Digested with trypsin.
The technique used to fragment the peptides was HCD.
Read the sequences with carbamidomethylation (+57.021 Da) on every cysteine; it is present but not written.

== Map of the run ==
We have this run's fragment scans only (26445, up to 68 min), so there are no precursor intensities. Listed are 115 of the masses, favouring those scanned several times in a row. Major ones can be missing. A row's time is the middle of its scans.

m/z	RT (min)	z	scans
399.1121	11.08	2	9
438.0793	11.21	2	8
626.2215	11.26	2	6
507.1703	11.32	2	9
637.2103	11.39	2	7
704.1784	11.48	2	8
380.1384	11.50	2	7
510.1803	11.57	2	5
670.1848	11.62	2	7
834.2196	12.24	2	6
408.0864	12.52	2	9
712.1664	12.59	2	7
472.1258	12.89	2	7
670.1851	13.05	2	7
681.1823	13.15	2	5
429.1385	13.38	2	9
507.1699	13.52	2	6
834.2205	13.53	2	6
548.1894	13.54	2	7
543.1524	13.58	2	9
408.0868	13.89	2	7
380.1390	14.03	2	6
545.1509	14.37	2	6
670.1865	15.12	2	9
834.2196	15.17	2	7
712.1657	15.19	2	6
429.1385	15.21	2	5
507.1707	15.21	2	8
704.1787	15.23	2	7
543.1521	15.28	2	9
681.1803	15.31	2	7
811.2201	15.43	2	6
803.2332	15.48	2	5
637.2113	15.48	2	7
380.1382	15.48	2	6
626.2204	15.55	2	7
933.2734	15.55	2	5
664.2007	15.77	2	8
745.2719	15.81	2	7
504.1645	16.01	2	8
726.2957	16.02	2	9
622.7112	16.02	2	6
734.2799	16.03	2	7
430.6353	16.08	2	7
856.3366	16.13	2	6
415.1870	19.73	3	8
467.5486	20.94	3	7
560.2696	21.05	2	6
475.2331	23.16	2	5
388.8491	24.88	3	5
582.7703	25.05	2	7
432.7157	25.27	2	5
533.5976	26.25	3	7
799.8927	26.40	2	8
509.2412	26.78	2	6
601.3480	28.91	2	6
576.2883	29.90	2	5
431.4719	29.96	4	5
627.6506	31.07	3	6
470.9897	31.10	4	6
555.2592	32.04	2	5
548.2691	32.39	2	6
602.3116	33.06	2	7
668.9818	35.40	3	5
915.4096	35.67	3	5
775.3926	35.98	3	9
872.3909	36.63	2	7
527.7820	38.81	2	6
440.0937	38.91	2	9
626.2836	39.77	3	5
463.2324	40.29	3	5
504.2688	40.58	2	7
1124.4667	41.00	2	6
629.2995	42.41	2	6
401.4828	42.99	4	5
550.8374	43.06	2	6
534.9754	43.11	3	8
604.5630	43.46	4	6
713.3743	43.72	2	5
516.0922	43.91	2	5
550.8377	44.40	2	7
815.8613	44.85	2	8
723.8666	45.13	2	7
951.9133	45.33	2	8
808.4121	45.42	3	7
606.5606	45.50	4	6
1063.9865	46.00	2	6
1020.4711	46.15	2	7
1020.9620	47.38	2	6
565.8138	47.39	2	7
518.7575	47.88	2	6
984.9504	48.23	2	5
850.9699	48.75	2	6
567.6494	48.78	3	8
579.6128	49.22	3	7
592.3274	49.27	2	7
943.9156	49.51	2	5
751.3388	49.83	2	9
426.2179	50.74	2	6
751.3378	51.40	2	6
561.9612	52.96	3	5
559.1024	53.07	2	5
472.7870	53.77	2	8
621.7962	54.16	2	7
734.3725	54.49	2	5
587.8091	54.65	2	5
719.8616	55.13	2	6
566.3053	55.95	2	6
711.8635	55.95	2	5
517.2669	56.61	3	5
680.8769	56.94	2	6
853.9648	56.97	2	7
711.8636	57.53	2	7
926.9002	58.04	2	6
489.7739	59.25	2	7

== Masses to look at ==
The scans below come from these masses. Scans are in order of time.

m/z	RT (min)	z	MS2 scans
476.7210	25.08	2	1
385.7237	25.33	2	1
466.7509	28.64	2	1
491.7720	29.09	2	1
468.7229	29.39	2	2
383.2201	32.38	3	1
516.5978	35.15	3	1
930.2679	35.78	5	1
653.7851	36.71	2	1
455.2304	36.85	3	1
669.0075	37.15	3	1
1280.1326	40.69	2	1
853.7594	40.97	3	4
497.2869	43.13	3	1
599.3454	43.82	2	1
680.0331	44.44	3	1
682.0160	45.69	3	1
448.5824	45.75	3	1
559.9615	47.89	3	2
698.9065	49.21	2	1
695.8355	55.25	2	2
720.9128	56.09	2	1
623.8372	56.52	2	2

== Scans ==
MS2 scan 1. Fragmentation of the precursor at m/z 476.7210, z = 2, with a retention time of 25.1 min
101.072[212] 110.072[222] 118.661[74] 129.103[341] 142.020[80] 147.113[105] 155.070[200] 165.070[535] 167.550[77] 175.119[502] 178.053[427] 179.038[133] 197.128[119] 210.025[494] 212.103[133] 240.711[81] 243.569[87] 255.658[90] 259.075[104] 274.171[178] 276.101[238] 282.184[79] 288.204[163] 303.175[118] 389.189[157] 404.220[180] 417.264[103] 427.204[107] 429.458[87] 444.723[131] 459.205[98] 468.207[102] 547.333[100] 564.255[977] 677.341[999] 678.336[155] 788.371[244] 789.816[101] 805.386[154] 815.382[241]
Marked peaks:
y5 677.341
y4 564.255
y1 175.119
y6-NH3 788.371
b2 276.101
imm(Q) 101.072
y3 404.220
b3 389.189
y6 805.386
b2-CH4SO 212.103
prec-CH4SO 2+ 444.723
y2 303.175
b2-NH3 259.075
prec-NH3 2+ 468.207
First choice: M[+15.9949]QICTQR (near certain)

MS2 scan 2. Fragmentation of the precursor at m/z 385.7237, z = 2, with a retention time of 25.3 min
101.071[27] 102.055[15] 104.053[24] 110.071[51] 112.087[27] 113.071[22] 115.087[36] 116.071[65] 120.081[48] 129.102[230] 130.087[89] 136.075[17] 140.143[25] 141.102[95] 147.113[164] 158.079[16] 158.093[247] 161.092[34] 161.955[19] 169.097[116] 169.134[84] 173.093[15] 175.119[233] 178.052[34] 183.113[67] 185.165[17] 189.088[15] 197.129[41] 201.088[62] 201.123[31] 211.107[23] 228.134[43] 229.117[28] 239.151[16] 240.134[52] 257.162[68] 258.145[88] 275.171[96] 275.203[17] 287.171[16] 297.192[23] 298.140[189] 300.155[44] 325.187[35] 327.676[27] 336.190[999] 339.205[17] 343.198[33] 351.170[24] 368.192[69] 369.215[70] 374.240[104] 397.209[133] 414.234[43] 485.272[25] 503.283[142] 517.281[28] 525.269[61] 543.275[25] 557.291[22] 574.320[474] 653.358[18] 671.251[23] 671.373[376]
Marked peaks:
y6 2+ 336.190
y5 574.320
y6 671.373
y1-H2O 129.102
internal-PAE 298.140
y1 147.113
y4 503.283
b4 397.209
internal-PA 169.097
y3 374.240
y2 275.171
internal-PA-CO 141.102
y1-NH3 130.087
y2-NH3 258.145
a2 169.134
a4 369.215
y2-H2O 257.162
internal-AE 201.088
internal-PAEVQ 525.269
internal-AEV 300.155
internal-VQ 228.134
b2 197.129
internal-EV-CO 201.123
internal-EV 229.117
imm(Q) 101.071
y6-NH3 2+ 327.676
y4-H2O 485.272
internal-EV-H2O 211.107
y5-NH3 557.291
y6-H2O 653.358
internal-AE-CO 173.093
imm(E) 102.055
First choice: VPAEVQK (near certain)

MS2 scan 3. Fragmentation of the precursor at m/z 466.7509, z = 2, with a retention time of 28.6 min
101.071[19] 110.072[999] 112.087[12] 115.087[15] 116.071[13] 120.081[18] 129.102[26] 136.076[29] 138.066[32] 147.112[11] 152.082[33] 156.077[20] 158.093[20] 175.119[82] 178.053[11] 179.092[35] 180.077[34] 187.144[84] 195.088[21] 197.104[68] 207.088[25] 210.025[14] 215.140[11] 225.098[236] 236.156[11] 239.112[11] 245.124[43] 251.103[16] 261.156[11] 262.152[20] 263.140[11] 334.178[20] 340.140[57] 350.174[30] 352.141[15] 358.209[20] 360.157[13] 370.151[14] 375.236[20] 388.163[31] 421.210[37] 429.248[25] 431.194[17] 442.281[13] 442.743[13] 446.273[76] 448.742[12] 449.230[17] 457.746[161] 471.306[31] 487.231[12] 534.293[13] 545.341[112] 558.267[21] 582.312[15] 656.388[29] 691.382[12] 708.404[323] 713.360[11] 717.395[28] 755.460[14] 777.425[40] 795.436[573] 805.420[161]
Marked peaks:
imm(H) 110.072
y7 795.436
y6 708.404
b2 225.098
prec-H2O 2+ 457.746
y5 545.341
y1 175.119
y4 446.273
a2 197.104
y2-NH3 245.124
y7-H2O 777.425
internal-SYVA 421.210
b3 388.163
internal-SYV 350.174
imm(Y) 136.076
y4-NH3 429.248
b2-H2O 207.088
b5 558.267
internal-YVA 334.178
y2 262.152
y1-NH3 158.093
y3 375.236
y3-NH3 358.209
internal-SY 251.103
b3-H2O 370.151
y6-NH3 691.382
imm(R-NH3) 112.087
b4 487.231
internal-YV 263.140
First choice: HSYVAISR (near certain)

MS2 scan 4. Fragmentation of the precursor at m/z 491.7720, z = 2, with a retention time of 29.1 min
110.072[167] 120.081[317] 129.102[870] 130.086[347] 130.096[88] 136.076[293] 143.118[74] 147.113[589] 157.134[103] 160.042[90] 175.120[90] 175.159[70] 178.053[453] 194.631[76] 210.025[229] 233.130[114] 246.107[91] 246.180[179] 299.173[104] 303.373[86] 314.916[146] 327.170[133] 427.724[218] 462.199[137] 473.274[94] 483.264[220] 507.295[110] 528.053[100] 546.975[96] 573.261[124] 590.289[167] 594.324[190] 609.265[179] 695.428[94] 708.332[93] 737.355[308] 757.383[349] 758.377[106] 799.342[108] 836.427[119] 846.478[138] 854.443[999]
Marked peaks:
y7 854.443
y1-H2O 129.102
y1 147.113
y6 757.383
y1-NH3 130.086
imm(F) 120.081
b6 737.355
imm(Y) 136.076
prec-NH3 2+ 483.264
y7 2+ 427.724
y5 594.324
y2 246.180
internal-PYSNF 609.265
b5 590.289
internal-PYSN 462.199
b5-NH3 573.261
b7 836.427
y4 507.295
internal-PYSNFV 708.332
First choice: KPYSNFVK (near certain)

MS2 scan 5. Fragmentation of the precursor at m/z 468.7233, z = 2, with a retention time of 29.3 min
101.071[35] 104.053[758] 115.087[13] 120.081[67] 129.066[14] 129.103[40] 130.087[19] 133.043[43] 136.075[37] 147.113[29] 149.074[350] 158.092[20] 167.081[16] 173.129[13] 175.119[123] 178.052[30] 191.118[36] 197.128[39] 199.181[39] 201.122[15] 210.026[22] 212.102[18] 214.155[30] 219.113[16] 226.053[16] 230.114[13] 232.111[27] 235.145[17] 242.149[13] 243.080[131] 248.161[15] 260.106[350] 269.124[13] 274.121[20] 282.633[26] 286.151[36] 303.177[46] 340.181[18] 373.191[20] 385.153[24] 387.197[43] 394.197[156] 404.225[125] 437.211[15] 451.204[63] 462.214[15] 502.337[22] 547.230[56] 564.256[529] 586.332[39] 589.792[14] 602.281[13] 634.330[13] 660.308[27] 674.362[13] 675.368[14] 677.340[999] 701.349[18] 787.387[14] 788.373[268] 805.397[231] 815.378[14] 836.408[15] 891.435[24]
Compared with scan 1, the neutral mass is about 16.00 Da lighter. Shared peaks include scan 1's y1, y2, y3, y4, y5 and y6. Moved by the same mass: scan 1's b2 to 260.106, b3 to 373.191.
Marked peaks:
y5 677.340
imm(M) 104.053
y4 564.256
b2 260.106
y6-NH3 788.373
y6 805.397
y6-H2O 2+ 394.197
b2-NH3 243.080
y3 404.225
y1 175.119
y4-NH3 547.230
y2 303.177
imm(C(cam)) 133.043
y3-NH3 387.197
y2-NH3 286.151
imm(Q) 101.071
internal-QI-CO 214.155
y5-NH3 660.308
a2 232.111
y4 2+ 282.633
b3 373.191
y4-NH3 2+ 274.121
y1-NH3 158.092
internal-TQ-H2O 212.102
y6-H2O 787.387
internal-TQ 230.114
internal-QI 242.149
First choice: MQICTQR (near certain)

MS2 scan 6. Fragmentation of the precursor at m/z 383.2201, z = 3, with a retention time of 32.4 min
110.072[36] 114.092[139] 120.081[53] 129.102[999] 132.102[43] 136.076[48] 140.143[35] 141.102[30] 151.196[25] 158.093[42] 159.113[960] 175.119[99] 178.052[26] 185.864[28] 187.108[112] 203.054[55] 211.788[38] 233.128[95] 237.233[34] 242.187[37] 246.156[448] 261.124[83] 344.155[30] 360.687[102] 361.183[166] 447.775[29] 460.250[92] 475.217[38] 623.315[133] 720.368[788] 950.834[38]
Marked peaks:
a2 159.113
y6 720.368
y2 246.156
y3 361.183
y5 623.315
b2 187.108
y6 2+ 360.687
y1 175.119
internal-PY-CO 233.128
y4 460.250
internal-PY 261.124
imm(Y) 136.076
y1-NH3 158.093
internal-PYVD 475.217
internal-IK 242.187
y3-NH3 344.155
First choice: SVIKPYVDAR (near certain)

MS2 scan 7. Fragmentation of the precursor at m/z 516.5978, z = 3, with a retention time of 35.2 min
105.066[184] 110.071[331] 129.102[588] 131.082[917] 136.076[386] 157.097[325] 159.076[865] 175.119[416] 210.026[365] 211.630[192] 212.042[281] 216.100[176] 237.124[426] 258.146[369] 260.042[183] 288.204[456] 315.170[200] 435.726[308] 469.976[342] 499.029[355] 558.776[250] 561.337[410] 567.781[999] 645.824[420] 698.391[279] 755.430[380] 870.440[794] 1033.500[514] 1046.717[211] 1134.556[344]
Marked peaks:
y10 2+ 567.781
a2 131.082
b2 159.076
y8 870.440
internal-VG-CO 129.102
y9 1033.500
y12 2+ 645.824
y1 175.119
y5 561.337
imm(Y) 136.076
y7 755.430
b3 258.146
y10 1134.556
imm(H) 110.071
internal-VG 157.097
y8 2+ 435.726
y6 698.391
y10-H2O 2+ 558.776
b4 315.170
First choice: SAVGVTYDGHTALTR (near certain)

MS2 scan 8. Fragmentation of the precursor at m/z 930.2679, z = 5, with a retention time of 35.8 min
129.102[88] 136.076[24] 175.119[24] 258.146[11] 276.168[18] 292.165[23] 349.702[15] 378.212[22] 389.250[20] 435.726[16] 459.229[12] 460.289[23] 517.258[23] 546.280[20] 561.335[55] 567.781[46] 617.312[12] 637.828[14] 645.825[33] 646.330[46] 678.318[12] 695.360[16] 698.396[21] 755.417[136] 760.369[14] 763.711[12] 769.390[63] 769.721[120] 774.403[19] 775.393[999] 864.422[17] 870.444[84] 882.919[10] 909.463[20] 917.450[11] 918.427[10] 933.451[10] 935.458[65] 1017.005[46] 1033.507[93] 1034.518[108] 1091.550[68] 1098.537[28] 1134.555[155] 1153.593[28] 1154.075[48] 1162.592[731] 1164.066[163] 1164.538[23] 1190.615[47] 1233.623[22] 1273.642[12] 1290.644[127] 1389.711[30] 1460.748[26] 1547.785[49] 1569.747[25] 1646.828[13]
Marked peaks: none made
First choice: unassigned

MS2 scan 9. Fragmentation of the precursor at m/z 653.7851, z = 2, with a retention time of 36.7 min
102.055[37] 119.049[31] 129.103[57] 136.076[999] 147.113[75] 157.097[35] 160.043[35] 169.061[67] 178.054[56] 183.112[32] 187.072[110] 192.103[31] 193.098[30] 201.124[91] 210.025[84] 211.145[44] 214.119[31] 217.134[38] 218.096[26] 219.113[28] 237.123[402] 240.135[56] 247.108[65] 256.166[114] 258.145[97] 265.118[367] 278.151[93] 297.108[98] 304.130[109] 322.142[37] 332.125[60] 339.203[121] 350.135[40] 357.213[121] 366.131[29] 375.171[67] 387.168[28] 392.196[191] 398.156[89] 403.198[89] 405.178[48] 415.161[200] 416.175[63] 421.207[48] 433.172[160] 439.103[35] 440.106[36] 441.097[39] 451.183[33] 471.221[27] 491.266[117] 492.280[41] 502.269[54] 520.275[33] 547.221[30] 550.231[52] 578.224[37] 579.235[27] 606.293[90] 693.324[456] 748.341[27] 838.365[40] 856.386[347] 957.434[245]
Marked peaks:
imm(Y) 136.076
y6 693.324
internal-YT-CO 237.123
internal-YT 265.118
y7 856.386
y8 957.434
y3 392.196
b4-H2O 433.172
y4 491.266
b2 187.072
y2 278.151
y5 606.293
y1 147.113
b2-H2O 169.061
y3-NH3 375.171
internal-YT-H2O 247.108
internal-SDVN 416.175
b3-H2O 332.125
y1-H2O 129.103
b3 350.135
a1 102.055
a3 322.142
b4 451.183
internal-VN 214.119
internal-YSD 366.131
First choice: EGYTYSDVNMK (near certain)

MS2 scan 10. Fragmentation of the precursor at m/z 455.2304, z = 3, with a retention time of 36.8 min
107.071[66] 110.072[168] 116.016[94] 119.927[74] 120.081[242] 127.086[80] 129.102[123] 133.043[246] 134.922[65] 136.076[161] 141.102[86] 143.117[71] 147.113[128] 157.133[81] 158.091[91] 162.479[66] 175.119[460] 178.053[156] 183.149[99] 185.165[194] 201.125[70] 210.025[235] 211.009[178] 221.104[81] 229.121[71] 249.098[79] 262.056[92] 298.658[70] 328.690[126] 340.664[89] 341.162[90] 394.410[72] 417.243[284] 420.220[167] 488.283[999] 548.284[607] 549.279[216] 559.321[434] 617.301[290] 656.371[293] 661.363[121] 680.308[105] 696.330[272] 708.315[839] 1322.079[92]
Marked peaks:
y4 488.283
b5 708.315
b4 548.284
y1 175.119
y5 559.321
y6 656.371
y3 417.243
imm(C(cam)) 133.043
imm(Y) 136.076
y6 2+ 328.690
y1-NH3 158.091
First choice: YRLDCPAALER (near certain)

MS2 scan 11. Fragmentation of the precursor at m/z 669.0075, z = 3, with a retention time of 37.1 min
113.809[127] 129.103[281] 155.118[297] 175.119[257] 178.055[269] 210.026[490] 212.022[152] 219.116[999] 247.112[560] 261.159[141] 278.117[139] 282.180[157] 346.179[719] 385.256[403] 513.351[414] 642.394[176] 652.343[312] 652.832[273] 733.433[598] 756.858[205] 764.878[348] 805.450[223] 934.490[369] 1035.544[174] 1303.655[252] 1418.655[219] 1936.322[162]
Marked peaks:
a2 219.116
b3 346.179
b2 247.112
y4 513.351
y3 385.256
y7 934.490
y13-H2O 2+ 764.878
y11 2+ 652.343
y1 175.119
y11 1303.655
y6 805.450
y5 642.394
y8 1035.544
b3-CH4SO 282.180
First choice: M[+15.9949]VVIQDGPNTEYEKPLR (near certain)

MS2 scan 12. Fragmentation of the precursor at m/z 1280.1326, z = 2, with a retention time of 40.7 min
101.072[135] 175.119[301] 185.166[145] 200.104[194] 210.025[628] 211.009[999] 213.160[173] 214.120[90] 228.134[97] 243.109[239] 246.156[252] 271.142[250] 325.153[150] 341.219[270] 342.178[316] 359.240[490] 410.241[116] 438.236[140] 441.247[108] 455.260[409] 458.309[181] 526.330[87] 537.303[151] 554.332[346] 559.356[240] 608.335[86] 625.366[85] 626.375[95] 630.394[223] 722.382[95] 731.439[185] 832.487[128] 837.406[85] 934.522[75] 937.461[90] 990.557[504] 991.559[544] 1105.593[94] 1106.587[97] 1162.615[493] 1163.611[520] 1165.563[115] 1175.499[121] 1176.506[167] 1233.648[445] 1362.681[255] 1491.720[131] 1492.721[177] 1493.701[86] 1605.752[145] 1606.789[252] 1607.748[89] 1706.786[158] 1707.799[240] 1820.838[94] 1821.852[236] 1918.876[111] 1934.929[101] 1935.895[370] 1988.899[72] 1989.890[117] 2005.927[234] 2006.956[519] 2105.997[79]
Marked peaks:
y10 13C 991.559
y12 13C 1163.611
y10 990.557
y12 1162.615
y3 359.240
y13 1233.648
b4 455.260
b5 554.332
internal-VQN 342.178
y1 175.119
b3 341.219
y14 1362.681
y2 246.156
y5 559.356
internal-QN 243.109
y20 2005.927
y6 630.394
y7 731.439
y4 458.309
y15 13C 1492.721
b2 213.160
b5-NH3 537.303
y16 1605.752
a2 185.166
b4-NH3 438.236
imm(Q) 101.072
y15 1491.720
y8 832.487
y20-NH3 13C 1989.890
y23-NH3 2+ 1165.563
internal-VQNV 441.247
y19 1934.929
internal-VQ 228.134
y11 13C 1106.587
b7-NH3 722.382
y18 1820.838
y11 1105.593
internal-NV 214.120
b9-NH3 937.461
a5 526.330
b6-NH3 608.335
b6 625.366
y20-NH3 1988.899
First choice: LVQNVANNTNEEAGDGTTTATVLAR (near certain)

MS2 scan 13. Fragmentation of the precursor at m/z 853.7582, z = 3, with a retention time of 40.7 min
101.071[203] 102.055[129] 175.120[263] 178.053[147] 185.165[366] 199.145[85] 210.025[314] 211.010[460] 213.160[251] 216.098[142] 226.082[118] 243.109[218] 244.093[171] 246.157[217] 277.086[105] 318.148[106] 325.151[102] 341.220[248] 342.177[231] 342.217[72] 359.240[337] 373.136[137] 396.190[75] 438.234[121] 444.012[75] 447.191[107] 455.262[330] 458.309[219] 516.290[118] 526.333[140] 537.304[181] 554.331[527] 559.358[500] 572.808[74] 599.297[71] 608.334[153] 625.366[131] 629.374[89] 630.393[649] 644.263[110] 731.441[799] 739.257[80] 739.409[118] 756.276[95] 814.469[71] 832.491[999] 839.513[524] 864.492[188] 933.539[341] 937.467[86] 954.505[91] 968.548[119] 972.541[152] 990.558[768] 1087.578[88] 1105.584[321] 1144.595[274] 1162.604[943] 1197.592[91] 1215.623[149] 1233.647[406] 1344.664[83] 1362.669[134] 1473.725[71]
Same neutral mass as scan 12, at another charge and at about the same time. Shared peaks include scan 12's y6, y7, y8, y10, y11, y12, y13 and y14.
Marked peaks:
y8 832.491
y12 1162.604
y7 731.441
y10 990.558
y6 630.393
b5 554.331
y5 559.358
y13 1233.647
a2 185.165
y9 933.539
y3 359.240
b4 455.262
y11 1105.584
y12-H2O 1144.595
y1 175.120
b2 213.160
b3 341.220
internal-VQN 342.177
y4 458.309
internal-QN 243.109
y2 246.157
imm(Q) 101.071
b5-NH3 537.304
internal-NE 244.093
b6-NH3 608.334
y10-H2O 972.541
y13-H2O 1215.623
internal-NT 216.098
a5 526.333
internal-NEE 373.136
y14 1362.669
b6 625.366
imm(E) 102.055
b4-NH3 438.234
internal-NE-H2O 226.082
b7 739.409
b9 954.505
b11 1197.592
y11-H2O 1087.578
b9-NH3 937.467
y14-H2O 1344.664
y12-H2O 2+ 572.808
y3-NH3 342.217
y8-H2O 814.469
y15-H2O 1473.725
First choice: LVQNVANNTNEEAGDGTTTATVLAR (near certain)

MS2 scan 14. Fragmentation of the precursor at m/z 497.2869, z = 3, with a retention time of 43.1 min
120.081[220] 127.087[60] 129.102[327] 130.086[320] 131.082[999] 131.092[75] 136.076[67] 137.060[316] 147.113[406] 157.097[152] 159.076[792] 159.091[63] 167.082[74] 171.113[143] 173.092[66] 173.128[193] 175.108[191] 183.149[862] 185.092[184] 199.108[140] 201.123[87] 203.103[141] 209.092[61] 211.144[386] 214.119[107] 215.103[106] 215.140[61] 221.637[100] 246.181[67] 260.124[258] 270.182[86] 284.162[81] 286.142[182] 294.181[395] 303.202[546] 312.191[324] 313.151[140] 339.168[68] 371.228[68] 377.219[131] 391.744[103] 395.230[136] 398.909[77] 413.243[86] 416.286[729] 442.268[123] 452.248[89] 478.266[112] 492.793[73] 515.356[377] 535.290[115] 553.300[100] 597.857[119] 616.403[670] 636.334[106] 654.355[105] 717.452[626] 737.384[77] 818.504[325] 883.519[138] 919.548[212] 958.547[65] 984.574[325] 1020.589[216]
Marked peaks:
a2 131.082
internal-PI-CO 183.149
b2 159.076
y4 416.286
y6 616.403
y7 717.452
y3 303.202
y1 147.113
internal-TPI-H2O 294.181
internal-PI 211.144
y5 515.356
y1-H2O 129.102
y8 818.504
internal-TPI 312.191
y1-NH3 130.086
b3 260.124
y10 1020.589
y9 919.548
internal-TV-CO 173.128
internal-TT-CO 175.108
internal-TT-H2O 185.092
internal-GV 157.097
internal-IG 171.113
internal-TT 203.103
internal-TP 199.108
b6-H2O 553.300
b5-H2O 452.248
internal-TV 201.123
internal-TPIT 413.243
internal-VIG 270.182
b4-H2O 339.168
internal-TVIG 371.228
y2 246.181
internal-AT 173.092
internal-IT 215.140
First choice: SATPITTTTTVIGVK (near certain)

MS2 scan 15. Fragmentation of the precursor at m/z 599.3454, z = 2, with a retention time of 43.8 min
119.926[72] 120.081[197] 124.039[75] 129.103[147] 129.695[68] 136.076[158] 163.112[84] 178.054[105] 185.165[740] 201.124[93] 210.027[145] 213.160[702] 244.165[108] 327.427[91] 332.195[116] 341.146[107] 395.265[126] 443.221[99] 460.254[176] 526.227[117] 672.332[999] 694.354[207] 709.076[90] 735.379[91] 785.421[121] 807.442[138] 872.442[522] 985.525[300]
Marked peaks:
y6 672.332
a2 185.165
b2 213.160
y8 872.442
y9 985.525
y4 460.254
y1-H2O 129.103
b4-H2O 395.265
y7 785.421
internal-PDQGQ 526.227
y3 332.195
internal-PDQ 341.146
y4-NH3 443.221
internal-IS 201.124
First choice: VLISLPDQGQK (near certain)

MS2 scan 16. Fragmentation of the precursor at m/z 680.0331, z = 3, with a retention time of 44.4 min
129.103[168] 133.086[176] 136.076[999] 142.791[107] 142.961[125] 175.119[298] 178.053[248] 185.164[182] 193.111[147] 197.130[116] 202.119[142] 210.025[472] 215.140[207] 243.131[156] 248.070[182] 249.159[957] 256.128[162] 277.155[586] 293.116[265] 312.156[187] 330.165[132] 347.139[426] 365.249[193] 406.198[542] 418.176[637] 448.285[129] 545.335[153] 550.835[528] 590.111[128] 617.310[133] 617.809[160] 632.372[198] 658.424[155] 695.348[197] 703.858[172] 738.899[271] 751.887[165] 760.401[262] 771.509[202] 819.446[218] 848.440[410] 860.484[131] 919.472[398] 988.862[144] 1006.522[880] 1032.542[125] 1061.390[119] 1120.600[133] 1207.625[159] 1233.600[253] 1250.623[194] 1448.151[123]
Marked peaks:
imm(Y) 136.076
a2 249.159
y9 1006.522
b2 277.155
b3 406.198
y7 848.440
y8 919.472
y1 175.119
y14 2+ 760.401
y11-NH3 1233.600
internal-EI-CO 215.140
b5 632.372
b13-NH3 2+ 695.348
y11 1250.623
internal-SEI-H2O 312.156
b13 2+ 703.858
y14-NH3 2+ 751.887
y11-NH3 2+ 13C 617.809
internal-EI 243.131
y4 545.335
y11-NH3 2+ 617.310
internal-SEI 330.165
First choice: LYEILGVSR[+0.9840]SASESEIKR (very likely)

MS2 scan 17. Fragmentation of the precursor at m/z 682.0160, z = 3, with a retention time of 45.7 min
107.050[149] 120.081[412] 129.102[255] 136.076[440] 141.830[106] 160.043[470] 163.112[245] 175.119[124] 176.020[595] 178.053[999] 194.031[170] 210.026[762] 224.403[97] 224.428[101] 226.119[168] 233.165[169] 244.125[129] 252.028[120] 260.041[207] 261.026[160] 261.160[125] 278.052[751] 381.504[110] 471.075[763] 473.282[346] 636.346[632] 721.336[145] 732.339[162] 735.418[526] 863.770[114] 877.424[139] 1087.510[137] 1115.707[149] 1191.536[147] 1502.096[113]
Marked peaks:
y5 636.346
y6 735.418
imm(Y) 136.076
imm(F) 120.081
y4 473.282
b2-H2O 226.119
b12-H2O 1191.536
b6 721.336
b8 877.424
b2 244.125
y1 175.119
First choice: KDCIFGVGSGSTVVYAVQR with an M+1 precursor (very likely)

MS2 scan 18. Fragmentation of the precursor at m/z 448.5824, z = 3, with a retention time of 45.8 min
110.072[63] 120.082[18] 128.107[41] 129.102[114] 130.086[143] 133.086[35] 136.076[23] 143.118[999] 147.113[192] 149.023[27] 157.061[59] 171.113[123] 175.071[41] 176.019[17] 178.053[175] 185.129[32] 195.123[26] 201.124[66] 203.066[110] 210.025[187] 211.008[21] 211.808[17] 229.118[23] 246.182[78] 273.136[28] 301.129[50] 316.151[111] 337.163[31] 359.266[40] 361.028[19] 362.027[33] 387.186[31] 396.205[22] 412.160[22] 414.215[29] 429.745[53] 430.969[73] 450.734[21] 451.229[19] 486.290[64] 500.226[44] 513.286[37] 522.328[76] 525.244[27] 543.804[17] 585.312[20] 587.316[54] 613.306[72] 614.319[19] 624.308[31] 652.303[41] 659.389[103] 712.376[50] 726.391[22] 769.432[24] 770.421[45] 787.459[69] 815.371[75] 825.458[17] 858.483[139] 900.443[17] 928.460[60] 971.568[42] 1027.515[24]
Marked peaks:
a2 143.118
y1 147.113
y1-NH3 130.086
y7 858.483
b2 171.113
y1-H2O 129.102
internal-ISD 316.151
internal-SD 203.066
y5 659.389
y2 246.182
y4 522.328
internal-IS 201.124
y8 2+ 486.290
imm(H) 110.072
y10 2+ 587.316
y7 2+ 429.745
internal-HY 301.129
y6-NH3 770.421
internal-AQHY 500.226
y8 971.568
internal-SD-CO 175.071
y3 359.266
internal-HYLV 513.286
internal-LA 185.129
internal-AQH 337.163
internal-SDLA 387.186
internal-HYL 414.215
internal-HY-CO 273.136
internal-DL 229.118
imm(Y) 136.076
y9 2+ 543.804
First choice: GISDLAQHYLVK (near certain)

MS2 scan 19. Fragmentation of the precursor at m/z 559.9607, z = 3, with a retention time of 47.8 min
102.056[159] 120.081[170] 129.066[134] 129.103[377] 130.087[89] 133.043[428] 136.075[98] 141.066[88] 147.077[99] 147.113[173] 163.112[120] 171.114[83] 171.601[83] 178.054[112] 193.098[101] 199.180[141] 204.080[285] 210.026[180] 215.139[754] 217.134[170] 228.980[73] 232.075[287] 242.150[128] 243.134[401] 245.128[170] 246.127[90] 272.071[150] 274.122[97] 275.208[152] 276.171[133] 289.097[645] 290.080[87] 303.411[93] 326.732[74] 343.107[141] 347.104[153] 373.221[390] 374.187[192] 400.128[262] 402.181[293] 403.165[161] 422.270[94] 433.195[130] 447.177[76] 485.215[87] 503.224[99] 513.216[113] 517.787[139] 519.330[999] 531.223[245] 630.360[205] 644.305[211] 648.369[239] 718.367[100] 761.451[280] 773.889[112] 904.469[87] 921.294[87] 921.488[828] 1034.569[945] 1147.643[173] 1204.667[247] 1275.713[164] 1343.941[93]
Marked peaks:
y4 519.330
y8 1034.569
y7 921.488
a2 215.139
internal-CAG 289.097
imm(C(cam)) 133.043
b2 243.134
internal-PFK 373.221
y1-H2O 129.103
internal-CAGI 402.181
internal-CA 232.075
internal-CA-CO 204.080
y6 761.451
y10 1204.667
b5 531.223
y5 648.369
b6 644.305
y5-H2O 630.360
y9 1147.643
y1 147.113
internal-PF 245.128
imm(F) 120.081
internal-PF-CO 217.134
y11 1275.713
b3 403.165
imm(E) 102.056
y2 275.208
internal-EC-H2O 272.071
y8 2+ 517.787
internal-AG 129.066
internal-FK 276.171
internal-AGI 242.150
b5-H2O 513.216
y13-H2O 2+ 773.889
y12 2+ 718.367
a5 503.224
internal-IC 274.122
y3 422.270
internal-IC-CO 246.127
y1-NH3 130.087
internal-EC 290.080
y7-NH3 904.469
internal-GI 171.114
First choice: IECAGIICLEPFKK (near certain)

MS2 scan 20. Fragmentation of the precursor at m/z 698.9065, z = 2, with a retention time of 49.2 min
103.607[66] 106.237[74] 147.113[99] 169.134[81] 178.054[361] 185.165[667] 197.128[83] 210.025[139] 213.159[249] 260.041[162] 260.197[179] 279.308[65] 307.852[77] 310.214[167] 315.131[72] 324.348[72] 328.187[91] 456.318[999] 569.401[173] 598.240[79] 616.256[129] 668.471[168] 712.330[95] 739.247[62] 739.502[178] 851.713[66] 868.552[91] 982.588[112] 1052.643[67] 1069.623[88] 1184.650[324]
Marked peaks:
y4 456.318
a2 185.165
y11 1184.650
b2 213.159
y2 260.197
y7 739.502
y5 569.401
y6 668.471
internal-VIP 310.214
y9 982.588
y1 147.113
b3 328.187
y8 868.552
y10 1069.623
internal-PV 197.128
internal-PV-CO 169.134
internal-NEA 315.131
First choice: LVDSNEAVIPVLK (near certain)

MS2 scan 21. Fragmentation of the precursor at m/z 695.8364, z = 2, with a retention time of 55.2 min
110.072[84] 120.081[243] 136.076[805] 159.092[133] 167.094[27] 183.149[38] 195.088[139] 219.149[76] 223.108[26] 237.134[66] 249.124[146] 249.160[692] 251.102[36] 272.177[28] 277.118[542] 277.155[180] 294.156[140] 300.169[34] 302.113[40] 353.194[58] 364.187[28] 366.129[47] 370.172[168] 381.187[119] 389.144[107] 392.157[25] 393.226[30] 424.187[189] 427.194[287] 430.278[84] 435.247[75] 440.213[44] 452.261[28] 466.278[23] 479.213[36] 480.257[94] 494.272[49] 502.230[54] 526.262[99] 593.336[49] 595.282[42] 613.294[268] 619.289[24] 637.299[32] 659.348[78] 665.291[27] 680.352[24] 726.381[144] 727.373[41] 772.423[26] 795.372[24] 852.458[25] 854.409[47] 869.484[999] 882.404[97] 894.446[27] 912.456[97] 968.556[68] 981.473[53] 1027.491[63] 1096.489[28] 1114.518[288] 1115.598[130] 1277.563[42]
Marked peaks:
imm(Y) 136.076
a2 249.160
y10 1114.518
y4 427.194
y6 613.294
b2 277.155
y3 370.172
y7 726.381
internal-VGH 294.156
internal-GH 195.088
imm(W) 159.092
internal-SVGH 381.187
internal-SDW 389.144
y5 526.262
y8 912.456
imm(H) 110.072
internal-HV 237.134
y9 1027.491
internal-SDWL 502.230
internal-YSD 366.129
y6-H2O 595.282
internal-DW 302.113
internal-YS 251.102
b4 479.213
internal-WL 300.169
a5 637.299
internal-VGHV 393.226
internal-WL-CO 272.177
b3 364.187
internal-GH-CO 167.094
b5 665.291
y8-H2O 894.446
internal-YS-CO 223.108
First choice: LYSDWLSVGHVD (near certain)

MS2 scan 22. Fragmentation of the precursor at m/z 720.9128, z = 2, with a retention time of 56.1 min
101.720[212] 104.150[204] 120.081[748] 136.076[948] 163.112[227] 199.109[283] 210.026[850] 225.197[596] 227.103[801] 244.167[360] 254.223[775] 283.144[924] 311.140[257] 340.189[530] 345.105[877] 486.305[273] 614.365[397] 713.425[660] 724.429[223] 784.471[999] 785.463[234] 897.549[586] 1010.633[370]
Marked peaks:
y7 784.471
imm(F) 120.081
y6 713.425
y8 897.549
internal-PEL 340.189
y5 614.365
y9 1010.633
y4 486.305
First choice: GFPELLAVQPTIR (near certain)

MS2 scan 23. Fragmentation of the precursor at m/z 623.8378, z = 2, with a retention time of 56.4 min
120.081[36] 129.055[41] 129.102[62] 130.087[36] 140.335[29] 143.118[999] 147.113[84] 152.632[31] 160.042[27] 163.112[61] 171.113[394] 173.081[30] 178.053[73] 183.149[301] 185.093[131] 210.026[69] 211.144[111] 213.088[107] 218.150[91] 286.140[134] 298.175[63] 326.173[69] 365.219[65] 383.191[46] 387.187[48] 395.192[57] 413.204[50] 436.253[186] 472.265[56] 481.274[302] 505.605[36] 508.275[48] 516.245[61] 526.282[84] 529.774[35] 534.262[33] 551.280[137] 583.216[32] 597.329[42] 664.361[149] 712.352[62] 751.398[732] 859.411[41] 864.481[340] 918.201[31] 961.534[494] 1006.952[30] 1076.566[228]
Marked peaks:
a2 143.118
y7 751.398
y9 961.534
b2 171.113
y8 864.481
y9 2+ 481.274
internal-PL-CO 183.149
y10 1076.566
y4 436.253
y6 664.361
y5 551.280
b3 286.140
internal-DP-CO 185.093
internal-PL 211.144
internal-DP 213.088
y2 218.150
y1 147.113
internal-IDP 326.173
y3 365.219
internal-PLS 298.175
y1-H2O 129.102
y9-H2O 2+ 472.265
internal-DPLS 413.204
internal-SLDA 387.187
b4 383.191
y1-NH3 130.087
imm(F) 120.081
y10-H2O 2+ 529.774
y5-NH3 534.262
First choice: GIDPLSLDAFAK (near certain)

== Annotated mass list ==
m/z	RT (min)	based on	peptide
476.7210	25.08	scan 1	M[+15.9949]QICTQR
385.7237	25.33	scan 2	VPAEVQK
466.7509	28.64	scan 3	HSYVAISR
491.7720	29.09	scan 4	KPYSNFVK
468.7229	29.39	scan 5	MQICTQR
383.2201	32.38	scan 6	SVIKPYVDAR
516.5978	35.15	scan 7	SAVGVTYDGHTALTR
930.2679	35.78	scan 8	unknown
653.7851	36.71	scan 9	EGYTYSDVNMK
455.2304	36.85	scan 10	YRLDCPAALER
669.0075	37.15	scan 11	M[+15.9949]VVIQDGPNTEYEKPLR
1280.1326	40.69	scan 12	LVQNVANNTNEEAGDGTTTATVLAR
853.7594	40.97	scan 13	LVQNVANNTNEEAGDGTTTATVLAR
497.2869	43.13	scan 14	SATPITTTTTVIGVK
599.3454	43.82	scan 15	VLISLPDQGQK
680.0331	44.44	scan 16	LYEILGVSR[+0.9840]SASESEIKR
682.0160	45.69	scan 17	KDCIFGVGSGSTVVYAVQR with an M+1 precursor
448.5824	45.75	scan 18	GISDLAQHYLVK
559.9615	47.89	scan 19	IECAGIICLEPFKK
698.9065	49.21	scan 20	LVDSNEAVIPVLK
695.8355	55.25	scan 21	LYSDWLSVGHVD
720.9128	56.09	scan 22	GFPELLAVQPTIR
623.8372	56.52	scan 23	GIDPLSLDAFAK